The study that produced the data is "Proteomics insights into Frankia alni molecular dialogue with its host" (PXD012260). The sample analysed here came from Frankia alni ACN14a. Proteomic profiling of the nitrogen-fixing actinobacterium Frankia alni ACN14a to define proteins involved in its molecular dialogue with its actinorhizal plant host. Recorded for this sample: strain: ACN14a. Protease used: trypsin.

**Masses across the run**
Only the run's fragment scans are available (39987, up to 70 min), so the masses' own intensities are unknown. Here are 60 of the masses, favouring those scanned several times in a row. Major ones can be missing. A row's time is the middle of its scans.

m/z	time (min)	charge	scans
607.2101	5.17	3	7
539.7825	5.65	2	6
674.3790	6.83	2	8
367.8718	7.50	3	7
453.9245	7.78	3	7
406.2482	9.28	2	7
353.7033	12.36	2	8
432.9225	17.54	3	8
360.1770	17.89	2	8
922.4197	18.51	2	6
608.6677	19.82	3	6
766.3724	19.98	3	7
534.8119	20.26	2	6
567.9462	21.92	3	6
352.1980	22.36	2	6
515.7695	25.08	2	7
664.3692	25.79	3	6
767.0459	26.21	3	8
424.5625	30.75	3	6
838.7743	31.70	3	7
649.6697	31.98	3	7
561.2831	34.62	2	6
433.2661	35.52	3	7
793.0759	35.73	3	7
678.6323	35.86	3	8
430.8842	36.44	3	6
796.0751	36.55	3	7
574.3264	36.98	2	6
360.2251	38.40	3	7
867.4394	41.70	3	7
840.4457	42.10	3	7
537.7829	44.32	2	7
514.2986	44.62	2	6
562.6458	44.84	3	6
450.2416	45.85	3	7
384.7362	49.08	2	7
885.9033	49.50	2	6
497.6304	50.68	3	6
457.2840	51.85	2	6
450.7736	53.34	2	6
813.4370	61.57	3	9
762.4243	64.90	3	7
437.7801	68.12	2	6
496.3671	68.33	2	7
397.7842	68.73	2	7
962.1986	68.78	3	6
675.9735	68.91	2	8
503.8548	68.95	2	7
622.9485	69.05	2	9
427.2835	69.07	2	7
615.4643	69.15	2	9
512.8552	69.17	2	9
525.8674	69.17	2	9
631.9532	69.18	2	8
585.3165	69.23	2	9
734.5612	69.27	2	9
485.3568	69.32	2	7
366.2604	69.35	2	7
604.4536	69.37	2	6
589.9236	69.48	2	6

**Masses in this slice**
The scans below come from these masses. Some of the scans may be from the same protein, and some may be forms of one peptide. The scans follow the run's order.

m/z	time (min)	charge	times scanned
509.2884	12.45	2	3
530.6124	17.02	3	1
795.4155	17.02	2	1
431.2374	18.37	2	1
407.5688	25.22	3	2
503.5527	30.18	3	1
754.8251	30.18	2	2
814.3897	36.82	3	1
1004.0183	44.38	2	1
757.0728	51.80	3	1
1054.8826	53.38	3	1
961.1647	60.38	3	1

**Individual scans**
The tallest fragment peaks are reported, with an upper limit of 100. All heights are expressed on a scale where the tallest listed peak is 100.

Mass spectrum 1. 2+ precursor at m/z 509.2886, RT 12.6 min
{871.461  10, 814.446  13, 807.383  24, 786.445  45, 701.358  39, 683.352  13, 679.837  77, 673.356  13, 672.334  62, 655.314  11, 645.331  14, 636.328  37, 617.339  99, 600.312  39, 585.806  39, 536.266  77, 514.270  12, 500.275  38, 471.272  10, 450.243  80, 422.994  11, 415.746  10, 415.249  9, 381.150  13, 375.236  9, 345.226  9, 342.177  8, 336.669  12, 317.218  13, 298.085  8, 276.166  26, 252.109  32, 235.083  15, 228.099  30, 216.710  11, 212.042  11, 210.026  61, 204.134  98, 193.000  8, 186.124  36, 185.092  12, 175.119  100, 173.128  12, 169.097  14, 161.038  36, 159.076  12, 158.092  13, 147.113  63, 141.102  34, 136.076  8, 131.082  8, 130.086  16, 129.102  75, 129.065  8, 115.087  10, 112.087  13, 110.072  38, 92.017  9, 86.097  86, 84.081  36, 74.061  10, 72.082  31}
Peak annotations:
y1: 147.113
y2: 204.134
y3: 317.218
b5: 471.272
b6: 600.312
b7: 701.358
b8: 814.446
b9: 871.461
y1-H2O: 129.102
y1-NH3: 130.086
y2-H2O: 186.124
y8-H2O: 786.445
b7-H2O: 683.352
b7-H2O++: 342.177
parent-H2O++: 500.275
imm(V): 72.082
imm(T): 74.061
imm(K-NH3): 84.081
imm(L/I): 86.097
imm(R-NH3): 112.087
Candidate: RGGTVETLGK - firm, 99%
Source protein: 3-ketoacyl-CoA thiolase (Thiolase I, acetyl-CoA transferase), in complex with FadB (fadA, Q0REJ4)

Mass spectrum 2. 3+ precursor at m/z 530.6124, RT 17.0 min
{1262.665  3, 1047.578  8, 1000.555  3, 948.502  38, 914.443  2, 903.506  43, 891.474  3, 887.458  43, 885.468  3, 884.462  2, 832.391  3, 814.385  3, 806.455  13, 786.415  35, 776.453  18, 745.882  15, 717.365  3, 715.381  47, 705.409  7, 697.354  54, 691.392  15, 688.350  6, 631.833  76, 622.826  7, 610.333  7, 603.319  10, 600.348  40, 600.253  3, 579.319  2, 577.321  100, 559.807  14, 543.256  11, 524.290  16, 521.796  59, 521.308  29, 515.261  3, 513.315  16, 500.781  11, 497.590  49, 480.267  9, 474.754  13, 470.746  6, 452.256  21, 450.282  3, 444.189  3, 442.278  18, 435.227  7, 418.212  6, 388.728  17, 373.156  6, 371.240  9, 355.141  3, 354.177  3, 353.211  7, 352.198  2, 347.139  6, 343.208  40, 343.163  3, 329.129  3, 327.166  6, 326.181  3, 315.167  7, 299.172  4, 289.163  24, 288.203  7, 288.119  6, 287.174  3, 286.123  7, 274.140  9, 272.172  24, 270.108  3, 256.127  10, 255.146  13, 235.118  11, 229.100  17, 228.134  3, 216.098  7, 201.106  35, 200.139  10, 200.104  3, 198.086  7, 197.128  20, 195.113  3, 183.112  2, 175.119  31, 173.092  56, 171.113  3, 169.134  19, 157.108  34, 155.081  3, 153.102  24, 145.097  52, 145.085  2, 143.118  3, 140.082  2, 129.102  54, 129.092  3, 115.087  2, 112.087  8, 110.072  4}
Peak annotations:
y1: 175.119
y3: 343.208
y4: 480.267
y5: 577.321
y5++: 289.163
y6: 705.409
y6++: 353.211
y7: 776.453
y7++: 388.728
y8: 891.474
y9: 948.502
y9++: 474.754
y10: 1047.578
y10++: 524.290
y11++: 559.807
y12++: 603.319
y13: 1262.665
y13++: 631.833
y14++: 697.354
y15++: 745.882
y15+++: 497.590
b2: 197.128
b6: 543.256
b9: 814.385
y1-H2O: 157.108
y3-NH3: 326.181
y13-H2O++: 622.826
y14-H2O++: 688.350
a2: 169.134
a6: 515.261
internal-GSA-H2O: 198.086
internal-GSA: 216.098
internal-AVG: 228.134
internal-PMG: 286.123
internal-DAK: 315.167
internal-AVGD: 343.163
internal-MGSA: 347.139
internal-PMGS: 373.156
internal-PMGSA: 444.189
imm(H): 110.072
imm(R-NH3): 112.087
Candidate: VPMGSAVGDAKPHPAR - firm, 98%
Source protein: 3-ketoacyl-CoA thiolase (Thiolase I, acetyl-CoA transferase), in complex with FadB (fadA, Q0REJ4)

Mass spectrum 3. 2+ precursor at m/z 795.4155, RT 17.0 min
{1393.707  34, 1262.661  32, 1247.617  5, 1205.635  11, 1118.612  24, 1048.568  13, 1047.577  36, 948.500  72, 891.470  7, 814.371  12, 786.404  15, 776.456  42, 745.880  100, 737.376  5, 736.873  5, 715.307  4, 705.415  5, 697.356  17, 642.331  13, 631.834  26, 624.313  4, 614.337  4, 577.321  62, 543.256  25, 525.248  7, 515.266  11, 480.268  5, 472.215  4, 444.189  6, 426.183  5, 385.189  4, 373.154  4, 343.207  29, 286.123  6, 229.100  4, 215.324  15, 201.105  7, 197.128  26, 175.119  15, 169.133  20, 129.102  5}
Same neutral mass as scan 2, in a different charge state and at about the same time. Recurring here: scan 2's y7, y8, y9, y10, y13, y13++, y14++ and y15++.
Peak annotations:
y1: 175.119
y3: 343.207
y4: 480.268
y5: 577.321
y6: 705.415
y7: 776.456
y8: 891.470
y9: 948.500
y10: 1047.577
y11: 1118.612
y12: 1205.635
y13: 1262.661
y13++: 631.834
y14: 1393.707
y14++: 697.356
y15++: 745.880
b2: 197.128
b4: 385.189
b5: 472.215
b6: 543.256
b7: 642.331
b9: 814.371
b13: 1247.617
b13++: 624.313
y15-H2O++: 736.873
y15-NH3++: 737.376
b6-H2O: 525.248
a2: 169.133
a6: 515.266
a7: 614.337
parent-H2O++: 786.404
internal-PM-CO: 201.105
internal-PM: 229.100
internal-PMG: 286.123
internal-PMGS: 373.154
internal-PMGSA: 444.189
Candidate: VPMGSAVGDAKPHPAR - firm, 99%
Source protein: 3-ketoacyl-CoA thiolase (Thiolase I, acetyl-CoA transferase), in complex with FadB (fadA, Q0REJ4)

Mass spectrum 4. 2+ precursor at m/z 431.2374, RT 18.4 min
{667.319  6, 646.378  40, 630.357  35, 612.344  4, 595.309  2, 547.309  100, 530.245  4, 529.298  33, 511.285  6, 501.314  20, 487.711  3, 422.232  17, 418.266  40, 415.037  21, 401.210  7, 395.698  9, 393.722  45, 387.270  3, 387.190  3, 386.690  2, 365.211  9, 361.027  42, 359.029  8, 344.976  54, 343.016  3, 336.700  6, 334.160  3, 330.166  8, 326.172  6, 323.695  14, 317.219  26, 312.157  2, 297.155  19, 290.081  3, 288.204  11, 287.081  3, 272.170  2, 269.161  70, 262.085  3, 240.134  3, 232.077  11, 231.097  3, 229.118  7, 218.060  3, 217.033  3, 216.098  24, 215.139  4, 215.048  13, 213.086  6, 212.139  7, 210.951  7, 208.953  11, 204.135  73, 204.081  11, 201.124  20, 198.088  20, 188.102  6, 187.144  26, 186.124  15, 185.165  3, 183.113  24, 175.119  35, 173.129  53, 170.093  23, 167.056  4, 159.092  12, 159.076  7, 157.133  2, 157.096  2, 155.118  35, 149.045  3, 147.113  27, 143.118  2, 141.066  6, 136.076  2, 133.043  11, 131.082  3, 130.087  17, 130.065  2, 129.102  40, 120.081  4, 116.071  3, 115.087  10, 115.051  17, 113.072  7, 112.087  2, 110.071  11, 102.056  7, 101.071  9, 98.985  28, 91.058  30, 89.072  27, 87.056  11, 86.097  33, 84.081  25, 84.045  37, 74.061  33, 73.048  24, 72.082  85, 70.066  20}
Compared with scan 1, this peptide measures about 156.10 Da lighter. The peaks in common include that scan's y1, y2 and y3.
Peak annotations:
y1: 147.113
y2: 204.135
y3: 317.219
y4: 418.266
y5: 547.309
y6: 646.378
y6++: 323.695
b2: 115.051
b3: 216.098
y1-H2O: 129.102
y1-NH3: 130.087
y2-H2O: 186.124
y4-NH3++: 201.124
y5-H2O: 529.298
y7-H2O++: 365.211
y8-H2O++: 393.722
b3-H2O: 198.088
b4-H2O: 297.155
a2: 87.056
a3: 188.102
parent-H2O++: 422.232
internal-TVE-H2O: 312.157
internal-TVE: 330.166
internal-GTVE: 387.190
imm(V): 72.082
imm(T): 74.061
imm(E-H2O): 84.045
imm(K-NH3): 84.081
imm(L/I): 86.097
imm(E): 102.056
Candidate: GGTVETLGK - firm, 99%
Source protein: 3-ketoacyl-CoA thiolase (Thiolase I, acetyl-CoA transferase), in complex with FadB (fadA, Q0REJ4)

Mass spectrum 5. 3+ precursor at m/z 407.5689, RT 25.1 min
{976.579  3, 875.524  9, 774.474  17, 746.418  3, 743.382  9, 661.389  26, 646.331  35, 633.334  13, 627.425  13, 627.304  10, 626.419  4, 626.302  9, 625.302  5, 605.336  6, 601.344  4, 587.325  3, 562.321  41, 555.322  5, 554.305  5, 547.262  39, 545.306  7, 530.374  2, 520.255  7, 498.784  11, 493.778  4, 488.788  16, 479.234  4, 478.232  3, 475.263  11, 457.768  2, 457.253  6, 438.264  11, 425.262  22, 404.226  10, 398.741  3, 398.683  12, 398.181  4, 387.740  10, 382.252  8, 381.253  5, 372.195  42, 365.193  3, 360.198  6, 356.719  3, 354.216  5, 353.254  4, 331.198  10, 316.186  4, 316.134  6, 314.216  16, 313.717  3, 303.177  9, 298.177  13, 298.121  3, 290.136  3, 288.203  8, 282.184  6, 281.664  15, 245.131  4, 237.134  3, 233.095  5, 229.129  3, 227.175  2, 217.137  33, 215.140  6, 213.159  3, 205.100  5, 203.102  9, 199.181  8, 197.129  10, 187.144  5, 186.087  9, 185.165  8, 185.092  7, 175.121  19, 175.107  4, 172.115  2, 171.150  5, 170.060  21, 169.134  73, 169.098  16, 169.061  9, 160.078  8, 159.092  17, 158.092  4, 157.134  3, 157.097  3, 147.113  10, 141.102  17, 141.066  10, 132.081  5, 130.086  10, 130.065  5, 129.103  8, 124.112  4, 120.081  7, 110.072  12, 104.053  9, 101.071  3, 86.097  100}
Peak annotations:
y1: 175.121
y2: 288.203
y3: 425.262
y4: 562.321
y4++: 281.664
y5: 661.389
y5++: 331.198
y6: 774.474
y6++: 387.740
y7: 875.524
y7++: 438.264
y8++: 488.788
y9++: 554.305
b2: 245.131
y1-NH3: 158.092
y9-H2O++: 545.306
a2: 217.137
internal-TTL-H2O: 298.177
internal-TTL: 316.186
imm(L/I): 86.097
imm(M): 104.053
imm(H): 110.072
Candidate: IMTTLVHHLR - firm, 99%
Source protein: 3-ketoacyl-CoA thiolase (Thiolase I, acetyl-CoA transferase), in complex with FadB (fadA, Q0REJ4)

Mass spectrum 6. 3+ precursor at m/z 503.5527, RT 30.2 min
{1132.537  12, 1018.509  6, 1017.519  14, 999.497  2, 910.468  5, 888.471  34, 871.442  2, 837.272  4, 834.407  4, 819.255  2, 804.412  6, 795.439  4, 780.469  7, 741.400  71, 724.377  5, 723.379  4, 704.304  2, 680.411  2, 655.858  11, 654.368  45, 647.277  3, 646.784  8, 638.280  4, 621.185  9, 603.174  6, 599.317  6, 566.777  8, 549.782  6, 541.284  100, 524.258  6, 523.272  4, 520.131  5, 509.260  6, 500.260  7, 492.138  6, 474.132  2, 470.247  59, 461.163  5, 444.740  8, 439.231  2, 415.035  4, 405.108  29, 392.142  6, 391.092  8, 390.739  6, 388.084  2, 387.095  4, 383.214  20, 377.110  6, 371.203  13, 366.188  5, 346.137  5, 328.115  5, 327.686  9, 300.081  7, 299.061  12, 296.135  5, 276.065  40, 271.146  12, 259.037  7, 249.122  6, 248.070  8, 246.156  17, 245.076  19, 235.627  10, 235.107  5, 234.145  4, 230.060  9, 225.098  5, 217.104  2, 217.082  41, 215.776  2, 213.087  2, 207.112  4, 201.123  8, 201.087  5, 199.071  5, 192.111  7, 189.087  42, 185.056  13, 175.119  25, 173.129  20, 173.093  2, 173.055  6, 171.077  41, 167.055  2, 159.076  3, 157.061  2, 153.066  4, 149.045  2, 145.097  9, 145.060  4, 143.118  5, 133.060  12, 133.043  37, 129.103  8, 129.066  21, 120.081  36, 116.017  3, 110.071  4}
Peak annotations:
y1: 175.119
y2: 246.156
y3: 383.214
y3++: 192.111
y4: 470.247
y4++: 235.627
y5: 541.284
y5++: 271.146
y6: 654.368
y6++: 327.686
y7: 741.400
y7++: 371.203
y8: 888.471
y8++: 444.740
y9: 1017.519
y9++: 509.260
y10: 1132.537
y10++: 566.777
y11++: 646.784
y12++: 704.304
b2: 217.082
b3: 377.110
b4: 492.138
b5: 621.185
y3-NH3: 366.188
y5-H2O: 523.272
y5-NH3: 524.258
y7-NH3: 724.377
y8-NH3: 871.442
y9-H2O: 999.497
y9-H2O++: 500.260
y11-NH3++: 638.280
b2-H2O: 199.071
b4-H2O: 474.132
b5-H2O: 603.174
b7-H2O: 837.272
a2: 189.087
internal-AS: 159.076
internal-SL-CO: 173.129
internal-SL: 201.123
internal-FS-CO: 207.112
internal-SH: 225.098
internal-FS: 235.107
internal-DE: 245.076
internal-DC[+57.0215]-CO: 248.070
internal-DC[+57.0215]: 276.065
internal-ASH: 296.135
internal-C[+57.0215]DE-H2O: 387.095
internal-DC[+57.0215]D: 391.092
internal-DEF: 392.142
internal-C[+57.0215]DE: 405.108
internal-DC[+57.0215]DE: 520.131
imm(H): 110.071
imm(F): 120.081
imm(C(cam)): 133.043
Candidate: TDC[+57.0215]DEFSLASHAR - firm, 99%
Source protein: 3-ketoacyl-CoA thiolase (Thiolase I, acetyl-CoA transferase), in complex with FadB (fadA, Q0REJ4)

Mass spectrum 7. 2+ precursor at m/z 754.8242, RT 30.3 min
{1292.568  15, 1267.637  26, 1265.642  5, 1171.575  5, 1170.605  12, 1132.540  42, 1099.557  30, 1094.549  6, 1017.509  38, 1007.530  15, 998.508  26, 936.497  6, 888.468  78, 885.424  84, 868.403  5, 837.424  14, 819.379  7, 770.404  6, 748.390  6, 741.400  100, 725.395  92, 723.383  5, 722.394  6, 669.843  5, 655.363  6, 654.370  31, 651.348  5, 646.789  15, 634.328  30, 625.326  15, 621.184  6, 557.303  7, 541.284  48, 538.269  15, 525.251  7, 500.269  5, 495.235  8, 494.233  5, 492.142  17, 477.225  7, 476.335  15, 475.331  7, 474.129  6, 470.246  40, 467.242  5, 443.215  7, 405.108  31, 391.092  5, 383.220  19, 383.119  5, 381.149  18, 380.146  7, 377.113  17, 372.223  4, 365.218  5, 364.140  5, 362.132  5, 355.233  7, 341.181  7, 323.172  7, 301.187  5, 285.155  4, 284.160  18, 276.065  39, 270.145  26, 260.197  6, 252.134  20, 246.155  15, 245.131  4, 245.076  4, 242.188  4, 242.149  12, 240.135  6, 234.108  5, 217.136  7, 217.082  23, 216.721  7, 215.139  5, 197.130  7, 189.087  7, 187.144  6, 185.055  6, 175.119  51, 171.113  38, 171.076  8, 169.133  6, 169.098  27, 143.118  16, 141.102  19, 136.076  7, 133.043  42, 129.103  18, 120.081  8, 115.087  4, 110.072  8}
Same neutral mass as scan 6, in a different charge state and at about the same time. Shared peaks include scan 6's y4, y5, y6, y7, y8, y9, y10 and y11++.
Peak annotations:
y1: 175.119
y2: 246.155
y4: 470.246
y5: 541.284
y6: 654.370
y7: 741.400
y8: 888.468
y9: 1017.509
y10: 1132.540
y11: 1292.568
y11++: 646.789
b2: 217.082
b3: 377.113
b4: 492.142
b5: 621.184
y7-H2O: 723.383
b4-H2O: 474.129
a2: 189.087
internal-DC[+57.0215]D: 391.092
internal-C[+57.0215]DE: 405.108
imm(H): 110.072
imm(F): 120.081
imm(C(cam)): 133.043
Candidate: TDC[+57.0215]DEFSLASHAR - firm, 99%
Source protein: 3-ketoacyl-CoA thiolase (Thiolase I, acetyl-CoA transferase), in complex with FadB (fadA, Q0REJ4)

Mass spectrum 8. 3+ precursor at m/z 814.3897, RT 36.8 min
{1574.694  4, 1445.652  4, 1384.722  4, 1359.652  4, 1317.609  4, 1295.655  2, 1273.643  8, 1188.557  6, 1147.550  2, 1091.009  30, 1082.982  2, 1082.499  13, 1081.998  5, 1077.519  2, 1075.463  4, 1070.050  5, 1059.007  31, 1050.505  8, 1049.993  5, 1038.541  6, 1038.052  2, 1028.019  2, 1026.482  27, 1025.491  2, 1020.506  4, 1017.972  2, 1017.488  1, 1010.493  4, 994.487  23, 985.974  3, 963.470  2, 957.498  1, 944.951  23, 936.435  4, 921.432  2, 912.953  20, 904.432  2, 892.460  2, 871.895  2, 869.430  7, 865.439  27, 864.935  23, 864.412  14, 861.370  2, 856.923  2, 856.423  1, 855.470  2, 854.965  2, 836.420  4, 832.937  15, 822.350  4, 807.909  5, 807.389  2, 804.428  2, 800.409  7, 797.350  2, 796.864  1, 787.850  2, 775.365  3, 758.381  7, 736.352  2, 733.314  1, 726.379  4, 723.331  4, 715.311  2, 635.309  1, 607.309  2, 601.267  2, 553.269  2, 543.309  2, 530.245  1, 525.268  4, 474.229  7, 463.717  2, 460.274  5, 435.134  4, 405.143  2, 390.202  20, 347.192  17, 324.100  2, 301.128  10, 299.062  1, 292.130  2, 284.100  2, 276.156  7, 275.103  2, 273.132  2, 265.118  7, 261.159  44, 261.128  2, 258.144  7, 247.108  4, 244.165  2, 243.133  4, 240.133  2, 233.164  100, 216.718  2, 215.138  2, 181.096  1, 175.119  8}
Peak annotations:
y2: 276.156
y3: 347.192
y4: 460.274
y5: 607.309
y6: 736.352
y7: 807.389
y8: 864.412
y9: 963.470
y10: 1020.506
y13: 1359.652
y14++: 758.381
y15++: 807.909
y16++: 836.420
y17++: 864.935
y18++: 944.951
y19++: 1026.482
y20++: 1091.009
y21++: 1147.550
b2: 261.159
b3: 390.202
b4: 553.269
b9: 1082.499
y2-H2O: 258.144
y5-CH4SO: 543.309
y8-CH4SO: 800.409
y13-CH4SO: 1295.655
y14-CH4SO++: 726.379
y16-CH4SO++: 804.428
y17-CH4SO++: 832.937
y17-NH3++: 856.423
y18-CH4SO++: 912.953
y18-NH3++: 936.435
y19-CH4SO++: 994.487
y19-H2O++: 1017.488
y19-NH3++: 1017.972
y20-CH4SO++: 1059.007
y20-H2O++: 1081.998
a2: 233.164
a4: 525.268
internal-IE-CO: 215.138
internal-IE: 243.133
internal-M[+15.9949]I: 261.128
internal-YC[+57.0215]: 324.100
internal-GAEM[+15.9949]: 405.143
y17-NH3++ isotope: 856.923
y17++ isotope: 865.439
Candidate: FIEYC[+57.0215]GGVRPNQGVGAEM[+15.9949]IAEK - firm, 99%
Source protein: 3-ketoacyl-CoA thiolase (Thiolase I, acetyl-CoA transferase), in complex with FadB (fadA, Q0REJ4)

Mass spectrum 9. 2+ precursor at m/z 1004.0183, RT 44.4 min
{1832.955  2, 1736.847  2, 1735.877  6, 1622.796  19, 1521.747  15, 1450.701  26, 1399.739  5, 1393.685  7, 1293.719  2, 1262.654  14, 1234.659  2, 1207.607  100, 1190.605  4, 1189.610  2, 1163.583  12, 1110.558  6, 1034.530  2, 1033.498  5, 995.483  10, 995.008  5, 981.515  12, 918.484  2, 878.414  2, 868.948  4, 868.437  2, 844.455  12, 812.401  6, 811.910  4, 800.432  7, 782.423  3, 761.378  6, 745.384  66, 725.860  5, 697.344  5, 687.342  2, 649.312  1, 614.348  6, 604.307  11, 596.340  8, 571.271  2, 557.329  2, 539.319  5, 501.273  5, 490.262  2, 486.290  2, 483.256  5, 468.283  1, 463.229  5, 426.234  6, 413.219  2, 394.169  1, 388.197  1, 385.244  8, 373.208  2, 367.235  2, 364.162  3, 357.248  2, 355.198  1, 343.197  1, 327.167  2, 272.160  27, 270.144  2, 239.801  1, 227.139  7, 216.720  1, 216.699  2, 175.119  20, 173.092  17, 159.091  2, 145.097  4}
Peak annotations:
y1: 175.119
y4: 490.262
y7: 745.384
y8: 844.455
y9: 981.515
y10: 1110.558
y11: 1207.607
y11++: 604.307
y12: 1393.685
y12++: 697.344
y13: 1450.701
y13++: 725.860
y14: 1521.747
y14++: 761.378
y15: 1622.796
y15++: 811.910
y16: 1735.877
y16++: 868.437
b2: 173.092
b3: 272.160
b4: 385.244
b5: 486.290
b6: 557.329
b7: 614.348
b8: 800.432
b11: 1163.583
b12: 1262.654
y11-H2O: 1189.610
b4-H2O: 367.235
b5-H2O: 468.283
b6-H2O: 539.319
b7-H2O: 596.340
b8-H2O: 782.423
a2: 145.097
a4: 357.248
a12: 1234.659
parent-H2O++: 995.008
internal-ITAG: 343.197
internal-VPGT: 355.198
internal-PEH: 364.162
internal-PEHV: 463.229
internal-PGTTVD: 571.271
imm(W): 159.091
Candidate: TAVITAGWPEHVPGTTVDR - firm, 99%
Source protein: 3-ketoacyl-CoA thiolase (Thiolase I, acetyl-CoA transferase), in complex with FadB (fadA, Q0REJ4)

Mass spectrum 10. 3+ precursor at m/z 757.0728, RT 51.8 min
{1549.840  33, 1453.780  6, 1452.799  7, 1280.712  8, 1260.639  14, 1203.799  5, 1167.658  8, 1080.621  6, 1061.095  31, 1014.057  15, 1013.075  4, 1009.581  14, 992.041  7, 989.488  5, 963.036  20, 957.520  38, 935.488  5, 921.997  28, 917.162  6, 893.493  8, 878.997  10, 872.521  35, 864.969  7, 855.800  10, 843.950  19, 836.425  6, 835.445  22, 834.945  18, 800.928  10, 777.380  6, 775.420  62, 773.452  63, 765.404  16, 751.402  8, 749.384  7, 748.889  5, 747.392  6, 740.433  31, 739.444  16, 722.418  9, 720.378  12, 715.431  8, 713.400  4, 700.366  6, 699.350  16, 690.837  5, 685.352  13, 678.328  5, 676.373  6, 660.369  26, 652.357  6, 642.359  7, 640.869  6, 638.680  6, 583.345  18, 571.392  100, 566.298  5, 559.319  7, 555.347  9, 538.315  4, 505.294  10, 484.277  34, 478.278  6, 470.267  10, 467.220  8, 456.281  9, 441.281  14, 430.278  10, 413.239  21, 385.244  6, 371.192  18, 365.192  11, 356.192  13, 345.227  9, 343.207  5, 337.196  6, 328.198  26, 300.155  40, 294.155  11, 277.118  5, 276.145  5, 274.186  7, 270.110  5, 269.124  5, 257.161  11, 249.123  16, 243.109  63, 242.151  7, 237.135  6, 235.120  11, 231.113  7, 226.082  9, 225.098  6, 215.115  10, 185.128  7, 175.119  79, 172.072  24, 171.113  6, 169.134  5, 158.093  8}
Peak annotations:
y1: 175.119
y4: 430.278
y5: 559.319
y6: 660.369
y7: 773.452
y8: 872.521
y9: 1009.581
y9++: 505.294
y10: 1080.621
y11: 1167.658
y12++: 640.869
y14: 1452.799
y15: 1549.840
y15++: 775.420
y16++: 843.950
y17++: 893.493
y18++: 921.997
y19++: 957.520
y20++: 1014.057
y20+++: 676.373
b2: 172.072
b3: 243.109
b4: 356.192
b8: 720.378
b11: 989.488
b14: 1260.639
b15++: 699.350
b16++: 748.889
y1-NH3: 158.093
y6-H2O: 642.359
y16-H2O++: 834.945
y16-NH3++: 835.445
b3-H2O: 225.098
b3-NH3: 226.082
b6-NH3: 467.220
b7-NH3: 566.298
b15-NH3++: 690.837
a3: 215.115
a4: 328.198
parent-NH3+++: 751.402
internal-AL: 185.128
internal-HP: 235.120
internal-VH: 237.135
internal-GAL: 242.151
internal-PGD: 270.110
internal-GVH: 294.155
internal-AGVH: 365.192
Candidate: NGALAGVHPGDLSAHVLTELAAR - firm, 99%
Source protein: 3-ketoacyl-CoA thiolase (Thiolase I, acetyl-CoA transferase), in complex with FadB (fadA, Q0REJ4)

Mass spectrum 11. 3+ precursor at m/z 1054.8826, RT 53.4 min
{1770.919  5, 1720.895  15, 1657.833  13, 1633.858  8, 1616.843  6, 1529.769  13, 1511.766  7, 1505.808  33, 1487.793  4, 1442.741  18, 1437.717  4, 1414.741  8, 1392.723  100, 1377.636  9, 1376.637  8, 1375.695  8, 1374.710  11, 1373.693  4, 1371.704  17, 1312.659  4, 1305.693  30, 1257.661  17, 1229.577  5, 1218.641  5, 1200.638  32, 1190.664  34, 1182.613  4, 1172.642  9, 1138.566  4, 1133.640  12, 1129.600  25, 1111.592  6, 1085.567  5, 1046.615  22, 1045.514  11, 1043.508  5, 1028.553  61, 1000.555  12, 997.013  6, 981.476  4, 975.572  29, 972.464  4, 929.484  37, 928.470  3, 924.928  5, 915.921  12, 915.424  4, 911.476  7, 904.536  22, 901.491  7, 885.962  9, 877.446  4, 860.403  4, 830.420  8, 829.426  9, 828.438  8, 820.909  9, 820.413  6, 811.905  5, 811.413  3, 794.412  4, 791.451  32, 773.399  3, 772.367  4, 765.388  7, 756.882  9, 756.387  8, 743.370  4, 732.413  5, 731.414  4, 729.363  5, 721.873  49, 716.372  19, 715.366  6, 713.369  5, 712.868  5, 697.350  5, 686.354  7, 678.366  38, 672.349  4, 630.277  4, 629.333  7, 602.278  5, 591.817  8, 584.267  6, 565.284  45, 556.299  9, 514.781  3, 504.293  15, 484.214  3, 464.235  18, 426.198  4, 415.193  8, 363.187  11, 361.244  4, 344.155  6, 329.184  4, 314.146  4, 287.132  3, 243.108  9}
Peak annotations:
y3: 363.187
y4: 464.235
y5: 565.284
y6: 678.366
y7: 791.451
y8: 904.536
y9: 975.572
y10: 1046.615
y11: 1133.640
y12: 1190.664
y13: 1305.693
y14: 1392.723
y15: 1505.808
y16: 1633.858
y17: 1720.895
b4: 504.293
b6: 716.372
b7: 773.399
b8: 830.420
b9: 929.484
b10: 1028.553
b10++: 514.781
b11: 1129.600
b12: 1200.638
b13: 1257.661
b13++: 629.333
b14: 1371.704
b14++: 686.354
b15: 1442.741
b15++: 721.873
b16: 1529.769
b16++: 765.388
b17: 1657.833
b17++: 829.426
b18: 1770.919
b18++: 885.962
y12-H2O: 1172.642
y14-H2O: 1374.710
y14-NH3: 1375.695
y15-H2O: 1487.793
y16-NH3: 1616.843
b9-H2O: 911.476
b11-H2O: 1111.592
b11-H2O++: 556.299
b12-H2O++: 591.817
b15-H2O++: 712.868
b16-H2O: 1511.766
b16-H2O++: 756.387
b16-NH3++: 756.882
b17-H2O++: 820.413
b17-NH3++: 820.909
b18-NH3++: 877.446
a9: 901.491
a10: 1000.555
a15: 1414.741
internal-AGN: 243.108
internal-ASQ: 287.132
internal-AGNA: 314.146
internal-SQI: 329.184
internal-TAGN: 344.155
internal-PDGGV: 426.198
b15-H2O++ isotope: 713.369
Candidate: TVFRPDGGVVTAGNASQISDGSAALLLTTSEK - firm, 99%
Source protein: 3-ketoacyl-CoA thiolase (Thiolase I, acetyl-CoA transferase), in complex with FadB (fadA, Q0REJ4)

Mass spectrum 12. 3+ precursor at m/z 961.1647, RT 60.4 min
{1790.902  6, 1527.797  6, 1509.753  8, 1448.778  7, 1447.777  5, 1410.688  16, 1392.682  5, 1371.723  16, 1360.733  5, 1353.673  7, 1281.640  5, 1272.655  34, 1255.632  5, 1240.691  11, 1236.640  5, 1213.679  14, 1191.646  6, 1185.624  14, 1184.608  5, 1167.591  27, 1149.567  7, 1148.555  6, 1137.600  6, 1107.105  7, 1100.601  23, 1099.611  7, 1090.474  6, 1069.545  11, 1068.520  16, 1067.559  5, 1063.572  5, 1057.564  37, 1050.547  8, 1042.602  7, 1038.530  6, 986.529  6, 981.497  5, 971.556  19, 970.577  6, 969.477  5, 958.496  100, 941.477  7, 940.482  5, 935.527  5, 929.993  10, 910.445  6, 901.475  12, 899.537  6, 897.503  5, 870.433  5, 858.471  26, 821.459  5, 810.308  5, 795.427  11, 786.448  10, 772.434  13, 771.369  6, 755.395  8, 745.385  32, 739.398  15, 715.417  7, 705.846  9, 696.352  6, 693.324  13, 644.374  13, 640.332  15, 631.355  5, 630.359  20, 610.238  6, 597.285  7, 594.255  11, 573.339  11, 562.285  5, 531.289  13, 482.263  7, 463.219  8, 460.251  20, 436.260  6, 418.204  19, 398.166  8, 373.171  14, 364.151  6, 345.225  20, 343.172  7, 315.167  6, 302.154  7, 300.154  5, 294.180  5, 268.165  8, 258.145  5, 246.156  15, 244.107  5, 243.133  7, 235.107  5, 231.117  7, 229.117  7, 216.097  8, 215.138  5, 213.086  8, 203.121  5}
Peak annotations:
y2: 246.156
y3: 345.225
y4: 460.251
y5: 573.339
y6: 644.374
y7: 772.434
y8: 901.475
y9: 958.496
y10: 1057.564
y11: 1185.624
y12: 1272.655
y13: 1371.723
b3: 258.145
b4: 373.171
b7: 640.332
b8: 739.398
b11: 1068.520
b12: 1167.591
b13: 1353.673
b14: 1410.688
b15: 1509.753
y9-H2O: 940.482
y9-NH3: 941.477
y12-NH3: 1255.632
b14-H2O: 1392.682
internal-DP: 213.086
internal-SQ: 216.097
internal-ID: 229.117
internal-WG: 244.107
internal-PGL: 268.165
internal-ALD: 300.154
internal-VSQ: 315.167
internal-PGLVD: 482.263
internal-PGLVDD: 597.285
Candidate: SGIDPGLVDDVVWGVVSQVGEQALDVAR picked at isotope +1 - firm, 99%
Source protein: 3-ketoacyl-CoA thiolase (Thiolase I, acetyl-CoA transferase), in complex with FadB (fadA, Q0REJ4)

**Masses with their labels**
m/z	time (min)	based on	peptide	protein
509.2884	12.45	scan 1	RGGTVETLGK	fadA
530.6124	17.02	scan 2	VPMGSAVGDAKPHPAR	fadA
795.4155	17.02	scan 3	VPMGSAVGDAKPHPAR	fadA
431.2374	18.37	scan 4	GGTVETLGK	fadA
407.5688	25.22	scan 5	IMTTLVHHLR	fadA
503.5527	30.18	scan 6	TDC[+57.0215]DEFSLASHAR	fadA
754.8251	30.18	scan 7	TDC[+57.0215]DEFSLASHAR	fadA
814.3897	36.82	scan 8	FIEYC[+57.0215]GGVRPNQGVGAEM[+15.9949]IAEK	fadA
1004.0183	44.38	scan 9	TAVITAGWPEHVPGTTVDR	fadA
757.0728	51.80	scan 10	NGALAGVHPGDLSAHVLTELAAR	fadA
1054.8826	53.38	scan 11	TVFRPDGGVVTAGNASQISDGSAALLLTTSEK	fadA
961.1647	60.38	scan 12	SGIDPGLVDDVVWGVVSQVGEQALDVAR picked at isotope +1	fadA

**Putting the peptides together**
- Scans 1, 2, 3, 4, 5, 6, 7, 8, 9, 10, 11 and 12: 10 peptides of 3-ketoacyl-CoA thiolase (Thiolase I, acetyl-CoA transferase), in complex with FadB (fadA, Q0REJ4). These scans cover residues 5-74, 109-146, 152-164, 197-206, 209-240 and 334-343 of its 369 residues.